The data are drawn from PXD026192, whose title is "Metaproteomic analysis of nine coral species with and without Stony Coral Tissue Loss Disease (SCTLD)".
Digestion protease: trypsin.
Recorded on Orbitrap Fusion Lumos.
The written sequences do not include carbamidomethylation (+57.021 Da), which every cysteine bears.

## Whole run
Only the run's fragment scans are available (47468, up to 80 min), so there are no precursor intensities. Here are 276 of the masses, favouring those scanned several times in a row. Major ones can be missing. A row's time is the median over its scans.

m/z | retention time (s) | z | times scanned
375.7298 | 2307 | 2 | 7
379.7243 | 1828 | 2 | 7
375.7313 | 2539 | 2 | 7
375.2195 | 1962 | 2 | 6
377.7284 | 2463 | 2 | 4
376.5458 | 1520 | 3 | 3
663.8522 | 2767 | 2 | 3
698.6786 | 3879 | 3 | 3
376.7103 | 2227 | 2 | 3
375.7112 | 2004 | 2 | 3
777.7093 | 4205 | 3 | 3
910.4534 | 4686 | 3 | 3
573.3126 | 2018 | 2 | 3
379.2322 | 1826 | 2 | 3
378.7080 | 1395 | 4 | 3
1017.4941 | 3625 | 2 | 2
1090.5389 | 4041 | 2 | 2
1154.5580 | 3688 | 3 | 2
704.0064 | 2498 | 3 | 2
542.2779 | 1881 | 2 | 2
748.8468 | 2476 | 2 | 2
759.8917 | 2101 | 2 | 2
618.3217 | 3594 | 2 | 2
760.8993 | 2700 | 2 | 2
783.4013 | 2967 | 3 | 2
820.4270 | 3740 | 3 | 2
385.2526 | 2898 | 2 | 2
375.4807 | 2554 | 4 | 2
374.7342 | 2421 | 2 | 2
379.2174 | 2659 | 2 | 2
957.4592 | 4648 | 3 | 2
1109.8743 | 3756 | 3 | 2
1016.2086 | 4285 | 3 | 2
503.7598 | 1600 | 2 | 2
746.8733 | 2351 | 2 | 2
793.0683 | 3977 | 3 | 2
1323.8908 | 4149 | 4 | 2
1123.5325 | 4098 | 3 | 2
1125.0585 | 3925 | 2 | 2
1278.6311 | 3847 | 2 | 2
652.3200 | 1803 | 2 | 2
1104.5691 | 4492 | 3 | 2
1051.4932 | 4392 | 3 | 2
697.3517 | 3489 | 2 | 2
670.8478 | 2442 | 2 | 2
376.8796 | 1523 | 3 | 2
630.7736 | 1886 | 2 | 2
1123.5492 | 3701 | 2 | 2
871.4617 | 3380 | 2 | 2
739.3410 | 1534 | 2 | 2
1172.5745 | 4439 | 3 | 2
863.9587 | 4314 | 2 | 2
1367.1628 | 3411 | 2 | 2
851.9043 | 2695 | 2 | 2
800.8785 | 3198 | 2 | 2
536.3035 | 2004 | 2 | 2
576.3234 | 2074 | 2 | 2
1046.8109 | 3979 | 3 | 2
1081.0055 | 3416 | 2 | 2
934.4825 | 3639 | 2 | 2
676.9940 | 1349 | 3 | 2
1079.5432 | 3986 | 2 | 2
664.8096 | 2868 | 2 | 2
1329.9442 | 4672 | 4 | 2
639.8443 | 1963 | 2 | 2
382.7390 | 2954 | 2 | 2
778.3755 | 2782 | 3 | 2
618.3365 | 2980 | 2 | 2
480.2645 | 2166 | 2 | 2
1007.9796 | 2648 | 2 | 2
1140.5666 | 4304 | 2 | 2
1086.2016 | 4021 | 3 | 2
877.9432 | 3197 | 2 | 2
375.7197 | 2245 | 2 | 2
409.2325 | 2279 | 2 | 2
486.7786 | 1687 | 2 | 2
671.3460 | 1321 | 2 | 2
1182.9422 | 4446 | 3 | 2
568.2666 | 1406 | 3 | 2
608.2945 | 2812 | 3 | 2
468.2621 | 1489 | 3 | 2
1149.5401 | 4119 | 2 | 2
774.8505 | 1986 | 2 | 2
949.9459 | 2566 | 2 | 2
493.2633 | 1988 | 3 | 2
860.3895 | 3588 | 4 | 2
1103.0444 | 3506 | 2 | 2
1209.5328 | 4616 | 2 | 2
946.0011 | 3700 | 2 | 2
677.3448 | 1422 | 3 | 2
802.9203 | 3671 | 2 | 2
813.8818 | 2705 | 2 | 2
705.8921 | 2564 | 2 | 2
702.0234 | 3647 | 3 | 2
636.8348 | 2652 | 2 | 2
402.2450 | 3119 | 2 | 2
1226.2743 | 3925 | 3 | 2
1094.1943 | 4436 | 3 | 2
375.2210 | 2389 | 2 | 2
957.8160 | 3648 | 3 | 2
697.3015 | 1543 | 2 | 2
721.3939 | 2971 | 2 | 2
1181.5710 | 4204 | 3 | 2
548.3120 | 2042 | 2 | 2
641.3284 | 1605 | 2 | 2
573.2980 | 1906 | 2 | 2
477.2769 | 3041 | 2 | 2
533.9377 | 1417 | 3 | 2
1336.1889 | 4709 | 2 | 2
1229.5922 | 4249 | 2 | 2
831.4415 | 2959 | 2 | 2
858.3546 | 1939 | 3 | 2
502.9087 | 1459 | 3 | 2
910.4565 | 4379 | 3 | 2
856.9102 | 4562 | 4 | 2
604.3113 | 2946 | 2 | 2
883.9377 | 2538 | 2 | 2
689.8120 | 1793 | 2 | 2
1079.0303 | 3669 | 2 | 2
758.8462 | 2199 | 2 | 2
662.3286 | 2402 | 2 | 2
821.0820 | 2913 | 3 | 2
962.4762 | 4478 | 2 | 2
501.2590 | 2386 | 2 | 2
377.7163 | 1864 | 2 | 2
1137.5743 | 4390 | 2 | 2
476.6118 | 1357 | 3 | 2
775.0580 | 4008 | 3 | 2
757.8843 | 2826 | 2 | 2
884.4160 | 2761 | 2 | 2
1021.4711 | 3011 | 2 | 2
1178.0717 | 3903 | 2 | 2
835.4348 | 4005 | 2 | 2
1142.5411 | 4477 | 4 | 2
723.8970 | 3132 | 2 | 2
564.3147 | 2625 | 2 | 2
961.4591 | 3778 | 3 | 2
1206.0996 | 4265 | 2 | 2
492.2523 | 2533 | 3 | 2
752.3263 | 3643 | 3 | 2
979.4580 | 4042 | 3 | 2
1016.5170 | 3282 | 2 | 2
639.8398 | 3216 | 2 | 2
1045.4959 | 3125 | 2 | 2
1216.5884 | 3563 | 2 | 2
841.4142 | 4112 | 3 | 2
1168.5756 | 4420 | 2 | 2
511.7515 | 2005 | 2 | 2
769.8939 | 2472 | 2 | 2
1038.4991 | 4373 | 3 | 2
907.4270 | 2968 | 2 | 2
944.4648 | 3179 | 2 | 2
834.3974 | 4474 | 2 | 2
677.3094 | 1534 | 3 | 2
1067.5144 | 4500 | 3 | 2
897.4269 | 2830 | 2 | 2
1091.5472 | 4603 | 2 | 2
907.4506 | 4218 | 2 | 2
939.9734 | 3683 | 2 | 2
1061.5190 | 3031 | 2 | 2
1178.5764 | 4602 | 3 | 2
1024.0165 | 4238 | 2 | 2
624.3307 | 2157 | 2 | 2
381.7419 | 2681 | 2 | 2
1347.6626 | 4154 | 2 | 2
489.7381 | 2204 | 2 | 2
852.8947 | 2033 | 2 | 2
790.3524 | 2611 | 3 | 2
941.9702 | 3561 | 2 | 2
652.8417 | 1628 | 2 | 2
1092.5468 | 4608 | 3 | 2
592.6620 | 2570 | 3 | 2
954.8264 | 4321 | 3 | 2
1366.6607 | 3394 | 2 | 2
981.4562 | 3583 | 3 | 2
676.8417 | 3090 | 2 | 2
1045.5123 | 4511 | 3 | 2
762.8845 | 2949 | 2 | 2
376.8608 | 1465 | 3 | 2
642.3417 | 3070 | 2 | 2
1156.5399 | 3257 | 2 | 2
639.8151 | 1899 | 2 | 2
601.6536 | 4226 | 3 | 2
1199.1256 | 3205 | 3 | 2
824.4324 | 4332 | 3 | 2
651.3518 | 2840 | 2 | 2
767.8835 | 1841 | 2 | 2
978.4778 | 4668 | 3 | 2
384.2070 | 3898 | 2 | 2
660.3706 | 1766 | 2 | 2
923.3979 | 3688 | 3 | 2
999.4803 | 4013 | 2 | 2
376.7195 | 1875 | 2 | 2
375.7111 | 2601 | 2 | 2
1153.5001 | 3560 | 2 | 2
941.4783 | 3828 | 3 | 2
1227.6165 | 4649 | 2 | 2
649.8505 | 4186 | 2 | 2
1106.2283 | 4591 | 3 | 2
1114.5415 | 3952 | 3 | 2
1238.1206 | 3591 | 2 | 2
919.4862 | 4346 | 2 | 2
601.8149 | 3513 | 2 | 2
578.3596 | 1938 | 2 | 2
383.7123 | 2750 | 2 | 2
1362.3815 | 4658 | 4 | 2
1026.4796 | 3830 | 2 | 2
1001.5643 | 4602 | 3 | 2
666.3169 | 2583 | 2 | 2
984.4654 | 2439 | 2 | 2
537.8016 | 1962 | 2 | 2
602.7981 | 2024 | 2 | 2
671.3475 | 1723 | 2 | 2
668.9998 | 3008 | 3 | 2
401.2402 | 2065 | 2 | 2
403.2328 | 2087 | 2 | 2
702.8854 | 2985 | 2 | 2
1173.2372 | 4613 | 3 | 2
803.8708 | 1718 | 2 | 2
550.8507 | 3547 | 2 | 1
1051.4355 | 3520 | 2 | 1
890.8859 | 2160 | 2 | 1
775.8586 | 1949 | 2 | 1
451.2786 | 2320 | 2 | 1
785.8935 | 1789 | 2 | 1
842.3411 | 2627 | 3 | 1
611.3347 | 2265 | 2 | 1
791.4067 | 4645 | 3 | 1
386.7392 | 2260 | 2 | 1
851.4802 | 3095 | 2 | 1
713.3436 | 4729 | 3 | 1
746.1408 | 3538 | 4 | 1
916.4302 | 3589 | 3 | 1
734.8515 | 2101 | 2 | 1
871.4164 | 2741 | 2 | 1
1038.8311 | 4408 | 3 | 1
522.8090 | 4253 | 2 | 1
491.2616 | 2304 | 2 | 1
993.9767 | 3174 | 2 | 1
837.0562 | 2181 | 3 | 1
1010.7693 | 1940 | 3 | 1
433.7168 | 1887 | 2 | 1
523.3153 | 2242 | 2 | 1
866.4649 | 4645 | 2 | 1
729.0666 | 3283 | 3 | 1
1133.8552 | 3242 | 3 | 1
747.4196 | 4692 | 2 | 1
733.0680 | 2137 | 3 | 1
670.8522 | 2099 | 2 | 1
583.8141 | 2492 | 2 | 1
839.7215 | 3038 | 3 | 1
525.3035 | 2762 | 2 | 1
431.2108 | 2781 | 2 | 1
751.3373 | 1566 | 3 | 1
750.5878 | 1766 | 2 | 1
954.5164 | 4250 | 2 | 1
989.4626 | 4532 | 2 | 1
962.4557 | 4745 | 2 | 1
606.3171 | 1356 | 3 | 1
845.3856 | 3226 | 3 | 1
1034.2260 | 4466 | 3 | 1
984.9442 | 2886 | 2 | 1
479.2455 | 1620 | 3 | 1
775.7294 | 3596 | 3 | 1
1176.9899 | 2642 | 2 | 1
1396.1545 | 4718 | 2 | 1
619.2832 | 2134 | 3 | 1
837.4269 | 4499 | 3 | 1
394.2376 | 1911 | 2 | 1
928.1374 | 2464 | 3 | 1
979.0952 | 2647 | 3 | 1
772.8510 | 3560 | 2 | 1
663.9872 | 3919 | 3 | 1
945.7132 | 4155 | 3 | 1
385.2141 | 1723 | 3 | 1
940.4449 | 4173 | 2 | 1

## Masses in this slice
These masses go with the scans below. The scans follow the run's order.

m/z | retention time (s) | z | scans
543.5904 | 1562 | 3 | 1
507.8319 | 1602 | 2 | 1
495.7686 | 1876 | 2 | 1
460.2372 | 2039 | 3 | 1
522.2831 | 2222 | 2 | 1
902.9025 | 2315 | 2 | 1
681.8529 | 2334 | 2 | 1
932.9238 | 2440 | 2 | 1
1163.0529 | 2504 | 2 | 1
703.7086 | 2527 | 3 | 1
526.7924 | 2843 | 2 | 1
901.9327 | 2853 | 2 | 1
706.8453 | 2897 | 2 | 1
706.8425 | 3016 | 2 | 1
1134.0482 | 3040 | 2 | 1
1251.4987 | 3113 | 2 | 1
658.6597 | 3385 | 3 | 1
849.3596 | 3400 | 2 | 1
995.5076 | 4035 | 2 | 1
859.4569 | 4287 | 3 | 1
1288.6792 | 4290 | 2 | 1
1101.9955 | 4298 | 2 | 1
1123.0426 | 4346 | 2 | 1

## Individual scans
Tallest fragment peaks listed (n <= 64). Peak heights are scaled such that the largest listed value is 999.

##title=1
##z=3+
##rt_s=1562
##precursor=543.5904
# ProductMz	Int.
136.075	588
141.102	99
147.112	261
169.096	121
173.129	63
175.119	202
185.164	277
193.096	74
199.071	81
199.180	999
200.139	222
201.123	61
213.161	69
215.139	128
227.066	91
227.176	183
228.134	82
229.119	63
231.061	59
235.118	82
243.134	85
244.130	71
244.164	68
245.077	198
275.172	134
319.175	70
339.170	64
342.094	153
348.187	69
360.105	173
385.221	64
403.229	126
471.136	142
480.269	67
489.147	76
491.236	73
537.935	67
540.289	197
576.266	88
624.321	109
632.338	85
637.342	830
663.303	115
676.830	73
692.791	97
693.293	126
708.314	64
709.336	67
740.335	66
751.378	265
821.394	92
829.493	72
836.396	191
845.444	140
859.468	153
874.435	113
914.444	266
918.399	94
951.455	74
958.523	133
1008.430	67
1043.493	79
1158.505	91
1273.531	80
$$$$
Matches:
- LIEDDEYNPHQGAK (99%)
Annotated peaks:
- 199.180: a2
- 637.342: y6
- 136.075: immonium Y
- 914.444: y8
- 751.378: y7
- 147.112: y1
- 200.139: y2-H2O
- 245.077: internal ED
- 540.289: y5
- 227.176: b2
- 360.105: internal EDD
- 342.094: internal EDD-H2O
- 275.172: y3
- 215.139: internal IE-CO
- 693.293: y12-NH3(2+)
- 403.229: y4
- 692.791: y12-H2O(2+)
- 227.066: internal ED-H2O
- 1158.505: y10
- 243.134: internal IE
- 235.118: internal PH
- 1273.531: y11
- 1043.493: y9
- 489.147: internal EDDE
- 491.236: internal PHQGA
- 319.175: y6(2+)
- 385.221: y4-H2O
- 201.123: y2-NH3
- 231.061: internal DD

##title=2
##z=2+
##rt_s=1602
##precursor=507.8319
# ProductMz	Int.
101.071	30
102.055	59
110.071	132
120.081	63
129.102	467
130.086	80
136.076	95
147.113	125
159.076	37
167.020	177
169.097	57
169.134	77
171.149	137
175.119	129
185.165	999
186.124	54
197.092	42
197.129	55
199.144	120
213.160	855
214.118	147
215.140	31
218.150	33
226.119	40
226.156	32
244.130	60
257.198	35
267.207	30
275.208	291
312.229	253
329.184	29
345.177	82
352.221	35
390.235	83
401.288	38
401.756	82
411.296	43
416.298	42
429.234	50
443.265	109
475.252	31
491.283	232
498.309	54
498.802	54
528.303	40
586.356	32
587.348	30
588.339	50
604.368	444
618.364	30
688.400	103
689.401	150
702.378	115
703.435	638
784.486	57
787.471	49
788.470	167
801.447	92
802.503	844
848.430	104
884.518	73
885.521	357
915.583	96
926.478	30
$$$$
Matches:
- VLVVLTDKK (50%)
- VIVVITDKK (50%)
These differ only by I and L, which have the same mass.
Annotated peaks under the best match:
- 185.165: a2
- 213.160: b2
- 802.503: y7
- 703.435: y6
- 129.102: y1-H2O
- 604.368: y5
- 275.208: y2
- 312.229: b3
- 491.283: y4
- 171.149: internal VV-CO
- 147.113: y1
- 199.144: internal VV
- 915.583: y8
- 390.235: y3
- 401.756: y7(2+)
- 345.177: internal TDK
- 130.086: y1-NH3
- 244.130: internal DK
- 784.486: y7-H2O
- 197.129: internal LT-H2O
- 429.234: internal VLTD
- 411.296: b4
- 352.221: y6(2+)
- 257.198: y2-H2O
- 586.356: y5-H2O
- 215.140: internal LT

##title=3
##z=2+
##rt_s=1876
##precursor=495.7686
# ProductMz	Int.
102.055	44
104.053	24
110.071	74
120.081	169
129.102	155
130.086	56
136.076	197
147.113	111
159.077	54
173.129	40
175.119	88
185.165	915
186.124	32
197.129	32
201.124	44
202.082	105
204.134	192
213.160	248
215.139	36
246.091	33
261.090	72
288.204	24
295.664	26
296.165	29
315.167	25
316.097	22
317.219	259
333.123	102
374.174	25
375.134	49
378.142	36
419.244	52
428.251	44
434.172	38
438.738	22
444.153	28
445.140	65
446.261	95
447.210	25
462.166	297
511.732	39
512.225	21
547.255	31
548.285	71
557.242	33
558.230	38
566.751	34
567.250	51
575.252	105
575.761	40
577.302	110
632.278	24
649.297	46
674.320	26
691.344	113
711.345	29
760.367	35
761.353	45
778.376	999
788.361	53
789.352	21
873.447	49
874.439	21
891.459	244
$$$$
Matches:
- VLSNMEIGK (99%)
Annotated peaks:
- 778.376: y7
- 185.165: a2
- 462.166: internal SNME
- 317.219: y3
- 213.160: b2
- 891.459: y8
- 204.134: y2
- 129.102: y1-H2O
- 691.344: y6
- 147.113: y1
- 577.302: y5
- 202.082: internal SN
- 333.123: internal SNM
- 446.261: y4
- 261.090: internal ME
- 130.086: y1-NH3
- 375.134: internal NME
- 873.447: y8-H2O
- 761.353: y7-NH3
- 428.251: y4-H2O
- 201.124: internal LS
- 102.055: immonium E
- 173.129: internal LS-CO
- 760.367: y7-H2O
- 246.091: internal NM
- 186.124: y2-H2O
- 674.320: b6
- 315.167: internal LSN
- 374.174: internal MEI
- 104.053: immonium M
- 874.439: y8-NH3

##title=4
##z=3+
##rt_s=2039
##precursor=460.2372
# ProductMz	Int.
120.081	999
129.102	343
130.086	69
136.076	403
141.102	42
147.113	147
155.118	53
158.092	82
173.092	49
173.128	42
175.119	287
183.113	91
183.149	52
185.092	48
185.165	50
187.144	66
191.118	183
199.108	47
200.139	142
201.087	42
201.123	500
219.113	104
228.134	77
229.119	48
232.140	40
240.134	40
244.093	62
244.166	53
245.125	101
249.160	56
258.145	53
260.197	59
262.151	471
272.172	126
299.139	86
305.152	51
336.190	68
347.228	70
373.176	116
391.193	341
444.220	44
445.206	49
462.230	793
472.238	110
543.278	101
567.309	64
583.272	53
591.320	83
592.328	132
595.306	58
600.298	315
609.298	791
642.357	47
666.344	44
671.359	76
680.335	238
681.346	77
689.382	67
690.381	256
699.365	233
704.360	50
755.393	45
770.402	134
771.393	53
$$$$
Matches:
- NLKEDVAFAESR (99%)
Annotated peaks:
- 120.081: immonium F
- 462.230: y4
- 609.298: y5
- 262.151: y2
- 391.193: y3
- 600.298: b5
- 175.119: y1
- 680.335: y6
- 699.365: b6
- 191.118: internal AF-CO
- 200.139: a2
- 770.402: b7
- 472.238: internal KEDV
- 219.113: internal AF
- 245.125: y2-NH3
- 158.092: y1-NH3
- 228.134: b2
- 258.145: internal KE
- 583.272: b5-NH3
- 305.152: y5(2+)
- 445.206: y4-NH3
- 173.092: internal AE-CO
- 444.220: y4-H2O
- 201.087: internal AE
- 240.134: internal KE-H2O

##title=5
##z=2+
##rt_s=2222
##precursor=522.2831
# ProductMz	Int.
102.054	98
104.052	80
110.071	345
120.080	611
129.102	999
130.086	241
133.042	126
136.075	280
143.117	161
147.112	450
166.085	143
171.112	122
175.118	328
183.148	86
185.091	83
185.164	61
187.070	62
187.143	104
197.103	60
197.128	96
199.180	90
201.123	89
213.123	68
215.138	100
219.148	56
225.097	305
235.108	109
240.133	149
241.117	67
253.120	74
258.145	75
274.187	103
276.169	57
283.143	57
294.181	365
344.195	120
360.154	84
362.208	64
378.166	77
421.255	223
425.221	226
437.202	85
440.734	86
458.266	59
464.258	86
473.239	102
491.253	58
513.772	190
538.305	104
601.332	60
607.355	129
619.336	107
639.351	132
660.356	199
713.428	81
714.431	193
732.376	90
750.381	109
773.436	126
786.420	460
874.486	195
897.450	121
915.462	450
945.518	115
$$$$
Matches:
- KEFTIMFK (99%)
Annotated peaks:
- 129.102: y1-H2O
- 120.080: immonium F
- 786.420: y6
- 915.462: y7
- 147.112: y1
- 294.181: y2
- 130.086: y1-NH3
- 425.221: y3
- 513.772: precursor-NH3(2+)
- 240.133: b2-H2O
- 639.351: y5
- 897.450: b7
- 344.195: internal FTI-H2O
- 750.381: b6
- 619.336: b5
- 538.305: y4
- 102.054: immonium E
- 732.376: b6-H2O
- 360.154: internal EFT-H2O
- 104.052: immonium M
- 378.166: internal EFT
- 258.145: b2
- 241.117: b2-NH3
- 362.208: internal FTI
- 601.332: b5-H2O
- 276.169: y2-H2O

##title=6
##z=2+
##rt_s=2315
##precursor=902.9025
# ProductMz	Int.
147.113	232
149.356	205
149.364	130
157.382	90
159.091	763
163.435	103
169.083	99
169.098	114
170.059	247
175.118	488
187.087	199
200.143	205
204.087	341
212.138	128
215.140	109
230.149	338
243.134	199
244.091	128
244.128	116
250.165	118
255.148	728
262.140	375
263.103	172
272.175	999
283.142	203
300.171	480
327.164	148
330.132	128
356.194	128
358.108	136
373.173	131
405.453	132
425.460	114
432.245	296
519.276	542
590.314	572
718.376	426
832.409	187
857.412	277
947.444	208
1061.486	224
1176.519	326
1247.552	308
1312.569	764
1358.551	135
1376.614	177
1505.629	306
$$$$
Matches:
- WLEEADNNN[Deamidated]GAASGIDK (50%)
- WLEEADNN[Deamidated]NGAASGIDK (45%)
The peaks do not settle the modification site.
Annotated peaks under the best match:
- 272.175: a2
- 159.091: immonium W
- 590.314: y6
- 519.276: y5
- 300.171: b2
- 718.376: y8
- 262.140: y2
- 1176.519: y12
- 1247.552: y13
- 1505.629: y15
- 432.245: y4
- 147.113: y1
- 1061.486: y11
- 947.444: y10
- 243.134: internal LE
- 373.173: internal SGID
- 244.091: internal N[Deamidated]GA
- 330.132: internal EEA
- 244.128: y2-H2O
- 215.140: internal LE-CO

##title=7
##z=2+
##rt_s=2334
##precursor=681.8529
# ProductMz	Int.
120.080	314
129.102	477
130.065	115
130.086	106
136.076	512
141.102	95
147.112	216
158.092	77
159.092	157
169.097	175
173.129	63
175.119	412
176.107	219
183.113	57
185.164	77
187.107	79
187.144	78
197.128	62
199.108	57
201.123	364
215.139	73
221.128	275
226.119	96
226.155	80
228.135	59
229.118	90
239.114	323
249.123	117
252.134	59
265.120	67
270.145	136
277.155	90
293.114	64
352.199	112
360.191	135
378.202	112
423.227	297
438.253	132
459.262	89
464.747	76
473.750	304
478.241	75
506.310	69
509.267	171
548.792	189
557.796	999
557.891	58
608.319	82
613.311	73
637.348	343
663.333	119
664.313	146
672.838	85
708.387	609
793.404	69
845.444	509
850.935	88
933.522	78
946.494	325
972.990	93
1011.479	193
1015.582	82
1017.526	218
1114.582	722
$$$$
Matches:
- FTPATHAMLAFR (99%)
Annotated peaks:
- 557.796: y10(2+)
- 1114.582: y10
- 708.387: y6
- 845.444: y7
- 175.119: y1
- 637.348: y5
- 946.494: y8
- 239.114: internal TH
- 120.080: immonium F
- 473.750: y8(2+)
- 423.227: y7(2+)
- 221.128: a2
- 1017.526: y9
- 548.792: y10-H2O(2+)
- 169.097: internal PA
- 509.267: y9(2+)
- 270.145: internal TPA
- 249.123: b2
- 141.102: internal PA-CO
- 608.319: y11(2+)
- 158.092: y1-NH3
- 464.747: y8-H2O(2+)
- 478.241: internal PATHA
- 506.310: y4
- 252.134: internal TPA-H2O
- 199.108: internal TP

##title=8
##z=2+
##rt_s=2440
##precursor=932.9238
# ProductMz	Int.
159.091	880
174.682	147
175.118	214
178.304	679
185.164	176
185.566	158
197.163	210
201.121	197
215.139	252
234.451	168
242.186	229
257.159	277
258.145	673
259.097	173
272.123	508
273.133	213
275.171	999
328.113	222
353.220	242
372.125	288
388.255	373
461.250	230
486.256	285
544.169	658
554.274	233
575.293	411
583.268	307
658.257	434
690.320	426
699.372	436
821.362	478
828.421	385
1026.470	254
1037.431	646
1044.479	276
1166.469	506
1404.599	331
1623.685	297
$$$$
Matches:
- KLEDNVESEMDNWQK (99%)
Annotated peaks:
- 275.171: y2
- 159.091: immonium W
- 258.145: y2-NH3
- 1037.431: y8
- 1166.469: y9
- 821.362: y6
- 699.372: b6
- 690.320: y5
- 575.293: y4
- 828.421: b7
- 1404.599: b12
- 583.268: b5-NH3
- 1623.685: y13
- 486.256: b4
- 257.159: y2-H2O
- 1044.479: b9
- 1026.470: b9-H2O
- 353.220: b3-H2O
- 461.250: y3
- 242.186: b2

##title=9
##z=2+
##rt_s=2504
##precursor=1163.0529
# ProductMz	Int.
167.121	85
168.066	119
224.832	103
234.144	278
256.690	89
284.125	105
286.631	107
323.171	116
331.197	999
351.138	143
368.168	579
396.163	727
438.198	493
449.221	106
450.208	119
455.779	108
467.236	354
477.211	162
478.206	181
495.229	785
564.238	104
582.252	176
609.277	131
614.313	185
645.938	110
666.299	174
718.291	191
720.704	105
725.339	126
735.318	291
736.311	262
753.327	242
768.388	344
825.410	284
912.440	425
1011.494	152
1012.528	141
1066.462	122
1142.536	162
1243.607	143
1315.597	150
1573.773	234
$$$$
Matches:
- SGNHVNGSPFSVMVSGPGPADPSK (99%)
Annotated peaks:
- 331.197: y3
- 495.229: b5
- 396.163: b4
- 368.168: a4
- 438.198: internal PGPAD
- 912.440: y10
- 467.236: a5
- 768.388: y8
- 735.318: b8-H2O
- 825.410: y9
- 234.144: y2
- 753.327: b8
- 614.313: y6
- 478.206: b5-NH3
- 666.299: b7
- 1142.536: y12
- 609.277: b6
- 1066.462: b11-H2O
- 323.171: internal PGPA
- 284.125: internal PAD

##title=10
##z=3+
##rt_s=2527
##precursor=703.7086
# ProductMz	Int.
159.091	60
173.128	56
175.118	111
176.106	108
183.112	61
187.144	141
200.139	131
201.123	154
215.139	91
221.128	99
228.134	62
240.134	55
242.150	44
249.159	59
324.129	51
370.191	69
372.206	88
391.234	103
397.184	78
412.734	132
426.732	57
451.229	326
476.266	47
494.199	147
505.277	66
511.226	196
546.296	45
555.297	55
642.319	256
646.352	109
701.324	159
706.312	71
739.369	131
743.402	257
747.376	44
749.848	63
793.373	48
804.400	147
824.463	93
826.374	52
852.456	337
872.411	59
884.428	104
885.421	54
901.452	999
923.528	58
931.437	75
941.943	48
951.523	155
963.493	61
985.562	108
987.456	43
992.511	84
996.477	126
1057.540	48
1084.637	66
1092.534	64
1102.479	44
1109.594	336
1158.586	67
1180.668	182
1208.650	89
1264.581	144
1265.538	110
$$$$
Matches:
- IQREDPLVTGVPGNQNPFK (99%)
Annotated peaks:
- 901.452: y8
- 852.456: b7
- 1109.594: b10
- 451.229: y8(2+)
- 642.319: b5
- 511.226: internal PGNQN
- 1180.668: a11
- 951.523: b8
- 201.123: internal VT
- 804.400: y7
- 739.369: b6
- 884.428: y8-NH3
- 391.234: y3
- 824.463: a7
- 1208.650: b11
- 397.184: internal PGNQ
- 370.191: b6(2+)
- 1158.586: y11
- 505.277: y4
- 183.112: internal VT-H2O
- 923.528: a8
- 426.732: b7(2+)
- 173.128: internal VT-CO
- 555.297: b10(2+)
- 1057.540: y10
- 476.266: b8(2+)
- 546.296: b10-H2O(2+)
- 747.376: y6
- 242.150: b2

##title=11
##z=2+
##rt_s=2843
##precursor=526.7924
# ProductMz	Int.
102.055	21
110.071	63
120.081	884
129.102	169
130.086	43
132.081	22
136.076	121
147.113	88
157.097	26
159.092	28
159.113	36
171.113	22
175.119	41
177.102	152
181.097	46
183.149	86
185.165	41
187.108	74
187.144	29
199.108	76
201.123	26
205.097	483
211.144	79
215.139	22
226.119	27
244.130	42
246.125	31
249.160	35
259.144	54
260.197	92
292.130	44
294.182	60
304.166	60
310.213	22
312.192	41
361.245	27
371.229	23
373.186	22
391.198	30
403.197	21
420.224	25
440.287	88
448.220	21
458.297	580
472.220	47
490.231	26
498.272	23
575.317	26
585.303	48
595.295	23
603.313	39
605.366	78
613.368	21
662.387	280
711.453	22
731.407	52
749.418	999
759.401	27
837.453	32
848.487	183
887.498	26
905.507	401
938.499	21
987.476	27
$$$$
Matches:
- FGVSGFPTLK (99%)
Annotated peaks:
- 749.418: y7
- 120.081: immonium F
- 458.297: y4
- 205.097: b2
- 905.507: y9
- 662.387: y6
- 848.487: y8
- 129.102: y1-H2O
- 177.102: a2
- 260.197: y2
- 147.113: y1
- 440.287: y4-H2O
- 605.366: y5
- 199.108: internal PT
- 187.108: internal VS
- 294.182: y5-H2O(2+)
- 304.166: b3
- 731.407: y7-H2O
- 181.097: internal PT-H2O
- 292.130: internal SGF
- 130.086: y1-NH3
- 244.130: internal GVS
- 312.192: internal PTL
- 159.113: internal VS-CO
- 391.198: b4
- 187.144: internal TL-CO
- 226.119: internal GVS-H2O
- 361.245: y3
- 887.498: y9-H2O
- 157.097: internal GV
- 420.224: a5
- 373.186: b4-H2O
- 215.139: internal TL
- 171.113: internal PT-CO
- 403.197: internal GFPT
- 448.220: b5

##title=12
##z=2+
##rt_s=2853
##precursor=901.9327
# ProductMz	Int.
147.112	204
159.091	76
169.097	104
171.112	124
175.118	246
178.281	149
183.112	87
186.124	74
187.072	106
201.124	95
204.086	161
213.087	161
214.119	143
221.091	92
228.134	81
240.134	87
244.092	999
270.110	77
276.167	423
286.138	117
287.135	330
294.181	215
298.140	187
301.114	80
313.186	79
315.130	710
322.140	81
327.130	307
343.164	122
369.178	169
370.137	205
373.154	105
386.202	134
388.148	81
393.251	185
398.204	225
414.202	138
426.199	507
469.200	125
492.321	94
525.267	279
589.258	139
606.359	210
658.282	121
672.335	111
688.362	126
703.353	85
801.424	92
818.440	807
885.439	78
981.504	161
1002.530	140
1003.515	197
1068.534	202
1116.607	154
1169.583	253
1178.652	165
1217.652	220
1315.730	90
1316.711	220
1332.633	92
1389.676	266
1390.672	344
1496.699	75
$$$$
Matches:
- GAN[Deamidated]AVGYTSYPDNVVFK (95%)
Annotated peaks:
- 244.092: b3
- 818.440: y7
- 315.130: b4
- 426.199: internal PDNV
- 1390.672: y12 isotope
- 287.135: a4
- 327.130: internal PDN
- 525.267: internal PDNVV
- 1389.676: y12
- 1169.583: y10
- 294.181: y2
- 606.359: y5
- 147.112: y1
- 1068.534: y9
- 393.251: y3
- 981.504: y8
- 414.202: b5
- 386.202: a5
- 343.164: internal N[Deamidated]AVG
- 286.138: internal N[Deamidated]AV
- 672.335: internal PDNVVF
- 492.321: y4
- 1332.633: y11
- 801.424: y7-NH3
- 228.134: internal AVG
- 322.140: internal GYT
- 313.186: internal NVV

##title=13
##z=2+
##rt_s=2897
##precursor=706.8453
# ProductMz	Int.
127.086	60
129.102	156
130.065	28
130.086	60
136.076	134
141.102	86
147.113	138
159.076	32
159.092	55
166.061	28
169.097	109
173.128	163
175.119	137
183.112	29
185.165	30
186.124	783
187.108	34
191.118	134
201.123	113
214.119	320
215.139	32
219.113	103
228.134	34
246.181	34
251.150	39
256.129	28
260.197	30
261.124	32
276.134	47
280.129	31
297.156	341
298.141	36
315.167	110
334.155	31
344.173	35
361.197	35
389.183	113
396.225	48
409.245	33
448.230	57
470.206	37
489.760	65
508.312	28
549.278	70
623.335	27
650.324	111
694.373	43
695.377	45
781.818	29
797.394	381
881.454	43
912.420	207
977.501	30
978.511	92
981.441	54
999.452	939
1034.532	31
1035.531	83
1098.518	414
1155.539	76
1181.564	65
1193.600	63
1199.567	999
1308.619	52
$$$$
Matches:
- NVTVSN[Deamidated]FTTSWR (99%)
Annotated peaks:
- 1199.567: y10
- 999.452: y8
- 186.124: a2
- 1098.518: y9
- 797.394: y6
- 297.156: b3-H2O
- 214.119: b2
- 912.420: y7
- 173.128: internal VT-CO
- 175.119: y1
- 201.123: internal VT
- 650.324: y5
- 315.167: b3
- 169.097: internal VS-H2O
- 549.278: y4
- 1181.564: y10-H2O
- 448.230: y3
- 159.092: immonium W
- 981.441: y8-H2O
- 396.225: b4-H2O
- 298.141: b3-NH3
- 344.173: y2-NH3
- 361.197: y2
- 187.108: internal VS
- 183.112: internal VT-H2O

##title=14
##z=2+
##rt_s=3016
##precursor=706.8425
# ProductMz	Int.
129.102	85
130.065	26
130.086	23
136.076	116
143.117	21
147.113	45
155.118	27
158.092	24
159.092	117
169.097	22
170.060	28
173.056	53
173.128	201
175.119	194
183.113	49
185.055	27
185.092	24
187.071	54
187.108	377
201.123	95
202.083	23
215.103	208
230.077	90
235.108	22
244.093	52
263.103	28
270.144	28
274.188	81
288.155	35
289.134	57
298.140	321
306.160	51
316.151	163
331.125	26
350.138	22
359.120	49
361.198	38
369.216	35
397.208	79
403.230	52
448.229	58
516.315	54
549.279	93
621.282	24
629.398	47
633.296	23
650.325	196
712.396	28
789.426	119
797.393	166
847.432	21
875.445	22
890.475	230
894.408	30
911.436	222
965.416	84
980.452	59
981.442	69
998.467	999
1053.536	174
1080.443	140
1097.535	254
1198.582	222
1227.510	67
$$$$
The same precursor as scan 13, but 2 min later. A modification may sit on another residue here, which would move the fragments between the two sites. The peaks in common include that scan's y1, y2, y3, y4, y5 and y6.
Matches:
- N[Deamidated]VTVSNFTTSWR (98%)
Annotated peaks:
- 998.467: y8
- 187.108: a2
- 298.140: b3-H2O
- 1097.535: y9
- 1198.582: y10
- 911.436: y7
- 215.103: b2
- 173.128: internal VT-CO
- 650.325: y5
- 175.119: y1
- 797.393: y6
- 316.151: b3
- 159.092: immonium W
- 201.123: internal VT
- 549.279: y4
- 397.208: b4-H2O
- 981.442: y8-NH3
- 980.452: y8-H2O
- 448.229: y3
- 183.113: internal VT-H2O
- 361.198: y2
- 288.155: a3
- 894.408: y7-NH3
- 158.092: y1-NH3
- 202.083: internal SN
- 633.296: y5-NH3

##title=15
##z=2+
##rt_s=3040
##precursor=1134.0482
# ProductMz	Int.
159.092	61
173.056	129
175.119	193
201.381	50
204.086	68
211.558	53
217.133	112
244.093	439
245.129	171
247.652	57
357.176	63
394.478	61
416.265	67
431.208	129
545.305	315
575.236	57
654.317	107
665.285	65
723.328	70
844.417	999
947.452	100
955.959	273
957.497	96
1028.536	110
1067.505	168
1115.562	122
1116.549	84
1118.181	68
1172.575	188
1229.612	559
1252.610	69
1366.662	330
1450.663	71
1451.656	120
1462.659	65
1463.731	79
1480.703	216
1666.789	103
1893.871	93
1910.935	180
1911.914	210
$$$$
Matches: not identified

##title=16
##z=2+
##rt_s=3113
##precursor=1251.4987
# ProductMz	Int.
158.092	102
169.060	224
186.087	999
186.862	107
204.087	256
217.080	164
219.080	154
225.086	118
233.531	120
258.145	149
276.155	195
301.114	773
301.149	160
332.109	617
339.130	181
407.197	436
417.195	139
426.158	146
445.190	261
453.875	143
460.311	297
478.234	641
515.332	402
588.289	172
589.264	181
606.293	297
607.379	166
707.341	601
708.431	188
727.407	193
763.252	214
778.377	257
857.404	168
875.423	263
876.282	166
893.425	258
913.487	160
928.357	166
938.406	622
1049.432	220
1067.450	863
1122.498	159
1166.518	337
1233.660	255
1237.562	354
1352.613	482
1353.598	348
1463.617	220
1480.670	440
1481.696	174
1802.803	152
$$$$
Matches: unidentified

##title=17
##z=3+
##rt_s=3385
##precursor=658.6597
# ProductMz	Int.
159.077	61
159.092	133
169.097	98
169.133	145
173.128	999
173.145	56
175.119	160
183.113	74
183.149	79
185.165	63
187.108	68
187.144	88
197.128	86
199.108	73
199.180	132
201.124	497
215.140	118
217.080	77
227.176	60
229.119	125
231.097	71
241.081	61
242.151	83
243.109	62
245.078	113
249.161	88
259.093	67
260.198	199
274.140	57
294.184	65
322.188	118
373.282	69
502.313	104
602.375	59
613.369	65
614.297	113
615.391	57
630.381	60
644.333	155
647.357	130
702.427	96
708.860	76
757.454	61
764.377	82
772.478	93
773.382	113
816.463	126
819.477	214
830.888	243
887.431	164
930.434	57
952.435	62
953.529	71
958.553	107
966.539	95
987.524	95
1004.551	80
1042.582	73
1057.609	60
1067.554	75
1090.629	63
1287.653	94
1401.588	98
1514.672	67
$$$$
Matches:
- SLLDEEGYNHWQELLK (99%)
Annotated peaks:
- 173.128: a2
- 201.124: b2
- 830.888: y13(2+)
- 260.198: y2
- 887.431: y14(2+)
- 644.333: y10(2+)
- 159.092: immonium W
- 199.180: internal LL-CO
- 816.463: y6
- 229.119: internal LD
- 773.382: y12(2+)
- 245.078: internal DE
- 1287.653: y10
- 187.144: y3(2+)
- 764.377: y12-H2O(2+)
- 708.860: y11(2+)
- 1067.554: y8
- 183.113: b2-H2O
- 231.097: internal EE-CO
- 953.529: y7
- 373.282: y3
- 259.093: internal EE
- 241.081: internal EE-H2O
- 227.176: internal LL
- 630.381: y5

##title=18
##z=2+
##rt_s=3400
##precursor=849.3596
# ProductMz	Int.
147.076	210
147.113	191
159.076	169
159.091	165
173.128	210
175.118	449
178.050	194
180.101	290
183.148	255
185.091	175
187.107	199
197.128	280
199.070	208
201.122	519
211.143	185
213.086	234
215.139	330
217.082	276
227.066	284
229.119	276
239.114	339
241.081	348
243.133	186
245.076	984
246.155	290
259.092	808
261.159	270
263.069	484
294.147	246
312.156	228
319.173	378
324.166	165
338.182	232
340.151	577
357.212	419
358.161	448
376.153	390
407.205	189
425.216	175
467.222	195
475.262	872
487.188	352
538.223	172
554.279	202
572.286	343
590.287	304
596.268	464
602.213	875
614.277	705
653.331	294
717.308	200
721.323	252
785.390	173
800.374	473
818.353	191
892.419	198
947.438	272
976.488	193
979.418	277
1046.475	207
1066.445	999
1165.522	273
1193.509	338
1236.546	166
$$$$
Matches:
- EDLM[Oxidation]DMFSVHTVEE (90%)
Annotated peaks:
- 245.076: b2
- 602.213: b5-H2O
- 259.092: y2-H2O
- 614.277: y5
- 340.151: b3-H2O
- 800.374: y7
- 596.268: y5-H2O
- 358.161: b3
- 376.153: internal DLM[Oxidation]
- 487.188: b4-H2O
- 1193.509: y10
- 227.066: b2-H2O
- 217.082: a2
- 947.438: y8
- 338.182: internal VHT
- 467.222: internal HTVE
- 425.216: internal SVHT
- 324.166: internal SVH

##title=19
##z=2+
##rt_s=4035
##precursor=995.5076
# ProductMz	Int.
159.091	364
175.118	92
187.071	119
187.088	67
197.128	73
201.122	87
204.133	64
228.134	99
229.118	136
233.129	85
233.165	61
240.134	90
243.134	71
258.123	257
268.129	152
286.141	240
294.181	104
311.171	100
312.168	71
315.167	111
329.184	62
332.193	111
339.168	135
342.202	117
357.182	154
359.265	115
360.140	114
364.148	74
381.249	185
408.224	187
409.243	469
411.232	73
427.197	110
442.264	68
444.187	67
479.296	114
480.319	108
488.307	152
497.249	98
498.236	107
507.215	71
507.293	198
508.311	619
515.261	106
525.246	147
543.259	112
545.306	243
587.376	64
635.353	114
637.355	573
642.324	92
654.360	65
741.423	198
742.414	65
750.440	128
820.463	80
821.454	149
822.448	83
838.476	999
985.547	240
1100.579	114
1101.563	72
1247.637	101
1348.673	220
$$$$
Matches:
- EGVAWVTFDFPPVNVQGK (99%)
Annotated peaks:
- 838.476: y8
- 159.091: immonium W
- 258.123: internal AW
- 545.306: y5
- 286.141: b3
- 985.547: y9
- 1348.673: y12
- 741.423: y7
- 507.293: internal PPVNV
- 408.224: internal PPVN
- 357.182: b4
- 268.129: b3-H2O
- 821.454: y8-NH3
- 525.246: b5-H2O
- 339.168: b4-H2O
- 187.071: b2
- 1100.579: y10
- 635.353: internal PPVNVQ
- 543.259: b5
- 332.193: y3
- 315.167: y3-NH3
- 515.261: a5
- 294.181: internal PPV
- 1247.637: y11
- 311.171: internal PVN
- 228.134: internal VQ
- 642.324: b6
- 201.122: internal VT
- 364.148: internal TFD
- 197.128: internal PV
- 204.133: y2
- 329.184: a4

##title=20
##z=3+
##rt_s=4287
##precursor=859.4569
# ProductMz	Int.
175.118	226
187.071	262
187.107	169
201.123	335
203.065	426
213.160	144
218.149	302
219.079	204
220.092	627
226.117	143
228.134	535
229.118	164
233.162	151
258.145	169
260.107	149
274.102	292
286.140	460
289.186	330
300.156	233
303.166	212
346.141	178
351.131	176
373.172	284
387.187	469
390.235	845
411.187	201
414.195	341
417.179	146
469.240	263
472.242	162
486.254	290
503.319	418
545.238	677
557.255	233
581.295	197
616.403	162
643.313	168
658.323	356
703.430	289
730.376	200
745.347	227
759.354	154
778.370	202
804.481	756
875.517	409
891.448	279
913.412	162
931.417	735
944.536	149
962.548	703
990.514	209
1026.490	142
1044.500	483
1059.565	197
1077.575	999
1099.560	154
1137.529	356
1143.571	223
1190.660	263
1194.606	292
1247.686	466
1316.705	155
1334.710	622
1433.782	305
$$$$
Matches:
- ADVQMISGELVVSGLDSATSLITAAK (99%)
Annotated peaks:
- 1077.575: y11
- 390.235: y4
- 804.481: y8
- 931.417: b9
- 962.548: y10
- 545.238: b5
- 1334.710: y14
- 228.134: internal VQ
- 1044.500: b10
- 387.187: internal ISGE
- 1247.686: y13
- 286.140: b3
- 203.065: internal DS
- 503.319: y5
- 875.517: y9
- 658.323: b6
- 414.195: b4
- 201.123: y2-NH3
- 289.186: y3
- 1433.782: y15
- 218.149: y2
- 274.102: internal SGE
- 703.430: y7
- 373.172: internal SGLD
- 1190.660: y12
- 187.071: b2
- 300.156: internal GEL
- 745.347: b7
- 1143.571: b11
- 1059.565: y11-H2O
- 187.107: y4-NH3(2+)
- 258.145: a3
- 229.118: internal LD
- 913.412: b9-H2O
- 616.403: y6
- 1316.705: y14-H2O
- 944.536: y10-H2O
- 260.107: internal QM
- 213.160: internal LV
- 1026.490: b10-H2O

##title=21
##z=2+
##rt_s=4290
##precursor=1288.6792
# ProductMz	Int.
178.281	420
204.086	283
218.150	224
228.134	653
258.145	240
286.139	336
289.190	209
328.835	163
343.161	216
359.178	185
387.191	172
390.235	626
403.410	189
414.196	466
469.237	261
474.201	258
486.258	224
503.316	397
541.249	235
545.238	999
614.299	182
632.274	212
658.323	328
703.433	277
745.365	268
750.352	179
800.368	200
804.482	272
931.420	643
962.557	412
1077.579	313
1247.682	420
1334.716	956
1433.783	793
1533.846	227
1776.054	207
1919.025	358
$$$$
Same neutral mass as scan 20, in a different charge state and at about the same time. Shared peaks include that scan's y5, y7, y8, y10, y11, y13, y14 and y15.
Matches:
- ADVQMISGELVVSGLDSATSLITAAK (99%)
Annotated peaks:
- 545.238: b5
- 1334.716: y14
- 1433.783: y15
- 228.134: internal VQ
- 931.420: b9
- 390.235: y4
- 414.196: b4
- 1247.682: y13
- 962.557: y10
- 503.316: y5
- 1919.025: y20
- 286.139: b3
- 658.323: b6
- 1077.579: y11
- 703.433: y7
- 804.482: y8
- 474.201: internal DVQM
- 258.145: a3
- 218.150: y2
- 343.161: internal DVQ
- 289.190: y3
- 359.178: internal VQM

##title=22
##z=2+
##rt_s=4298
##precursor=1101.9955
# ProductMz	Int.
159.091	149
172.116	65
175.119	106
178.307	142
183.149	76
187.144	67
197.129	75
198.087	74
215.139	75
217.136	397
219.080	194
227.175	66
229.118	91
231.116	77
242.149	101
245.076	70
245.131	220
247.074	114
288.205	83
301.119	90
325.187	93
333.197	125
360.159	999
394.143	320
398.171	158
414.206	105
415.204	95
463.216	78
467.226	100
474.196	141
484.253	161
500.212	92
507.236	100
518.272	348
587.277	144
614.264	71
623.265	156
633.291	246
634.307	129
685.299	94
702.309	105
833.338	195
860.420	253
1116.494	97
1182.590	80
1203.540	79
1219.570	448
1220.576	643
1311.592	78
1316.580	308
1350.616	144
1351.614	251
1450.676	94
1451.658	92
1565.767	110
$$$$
Matches:
- MLDMFDVMPFDNIDGGAWK as its M+1 isotope (90%)
Annotated peaks:
- 360.159: b3
- 1220.576: y11 isotope
- 1219.570: y11
- 217.136: a2
- 518.272: y5
- 394.143: internal DMF
- 860.420: y8
- 1351.614: y12 isotope
- 633.291: y6
- 245.131: b2
- 159.091: immonium W
- 587.277: internal PFDNI
- 1350.616: y12
- 474.196: internal PFDN
- 333.197: y2
- 702.309: internal PFDNID

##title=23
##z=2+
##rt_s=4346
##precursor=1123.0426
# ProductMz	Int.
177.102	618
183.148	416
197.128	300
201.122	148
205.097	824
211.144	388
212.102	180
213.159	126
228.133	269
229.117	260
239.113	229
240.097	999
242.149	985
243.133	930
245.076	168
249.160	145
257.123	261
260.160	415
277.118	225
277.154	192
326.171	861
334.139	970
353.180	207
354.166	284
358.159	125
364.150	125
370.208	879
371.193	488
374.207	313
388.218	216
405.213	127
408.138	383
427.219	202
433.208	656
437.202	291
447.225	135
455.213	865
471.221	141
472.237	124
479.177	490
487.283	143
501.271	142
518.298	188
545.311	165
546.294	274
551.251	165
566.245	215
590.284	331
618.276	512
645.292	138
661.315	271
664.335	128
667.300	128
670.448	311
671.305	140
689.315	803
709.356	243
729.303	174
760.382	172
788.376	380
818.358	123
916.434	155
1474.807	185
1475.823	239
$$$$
Matches:
- GFEVLYMTEPIDEYAVQQL (90%)
Annotated peaks:
- 242.149: y2-H2O
- 334.139: b3
- 243.133: y2-NH3
- 370.208: y3-H2O
- 455.213: internal EPID
- 326.171: internal PID
- 205.097: b2
- 689.315: internal PIDEYA
- 433.208: b4
- 177.102: a2
- 618.276: internal PIDEY
- 479.177: internal DEYA
- 371.193: y3-NH3
- 260.160: y2
- 408.138: internal DEY
- 546.294: b5
- 709.356: b6
- 388.218: y3
- 518.298: a5
- 487.283: y4
- 405.213: a4
- 364.150: internal EYA
- 358.159: internal IDE

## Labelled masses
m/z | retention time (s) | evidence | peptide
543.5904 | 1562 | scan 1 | LIEDDEYNPHQGAK
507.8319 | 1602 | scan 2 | VLVVLTDKK (I or L uncertain)
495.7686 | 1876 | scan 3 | VLSNMEIGK
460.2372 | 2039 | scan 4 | NLKEDVAFAESR
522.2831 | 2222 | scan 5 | KEFTIMFK
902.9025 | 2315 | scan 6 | WLEEADNNN[Deamidated]GAASGIDK (site uncertain)
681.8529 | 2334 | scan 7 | FTPATHAMLAFR
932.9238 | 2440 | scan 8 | KLEDNVESEMDNWQK
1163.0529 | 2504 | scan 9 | SGNHVNGSPFSVMVSGPGPADPSK
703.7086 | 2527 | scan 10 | IQREDPLVTGVPGNQNPFK
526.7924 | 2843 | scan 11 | FGVSGFPTLK
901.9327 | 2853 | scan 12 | GAN[Deamidated]AVGYTSYPDNVVFK
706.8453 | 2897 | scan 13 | NVTVSN[Deamidated]FTTSWR
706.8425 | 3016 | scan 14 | N[Deamidated]VTVSNFTTSWR
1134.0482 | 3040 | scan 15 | unknown
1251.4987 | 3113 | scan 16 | unknown
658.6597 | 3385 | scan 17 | SLLDEEGYNHWQELLK
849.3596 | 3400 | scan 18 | EDLM[Oxidation]DMFSVHTVEE
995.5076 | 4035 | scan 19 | EGVAWVTFDFPPVNVQGK
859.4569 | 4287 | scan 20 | ADVQMISGELVVSGLDSATSLITAAK
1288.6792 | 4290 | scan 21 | ADVQMISGELVVSGLDSATSLITAAK
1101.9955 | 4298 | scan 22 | MLDMFDVMPFDNIDGGAWK as its M+1 isotope
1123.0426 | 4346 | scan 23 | GFEVLYMTEPIDEYAVQQL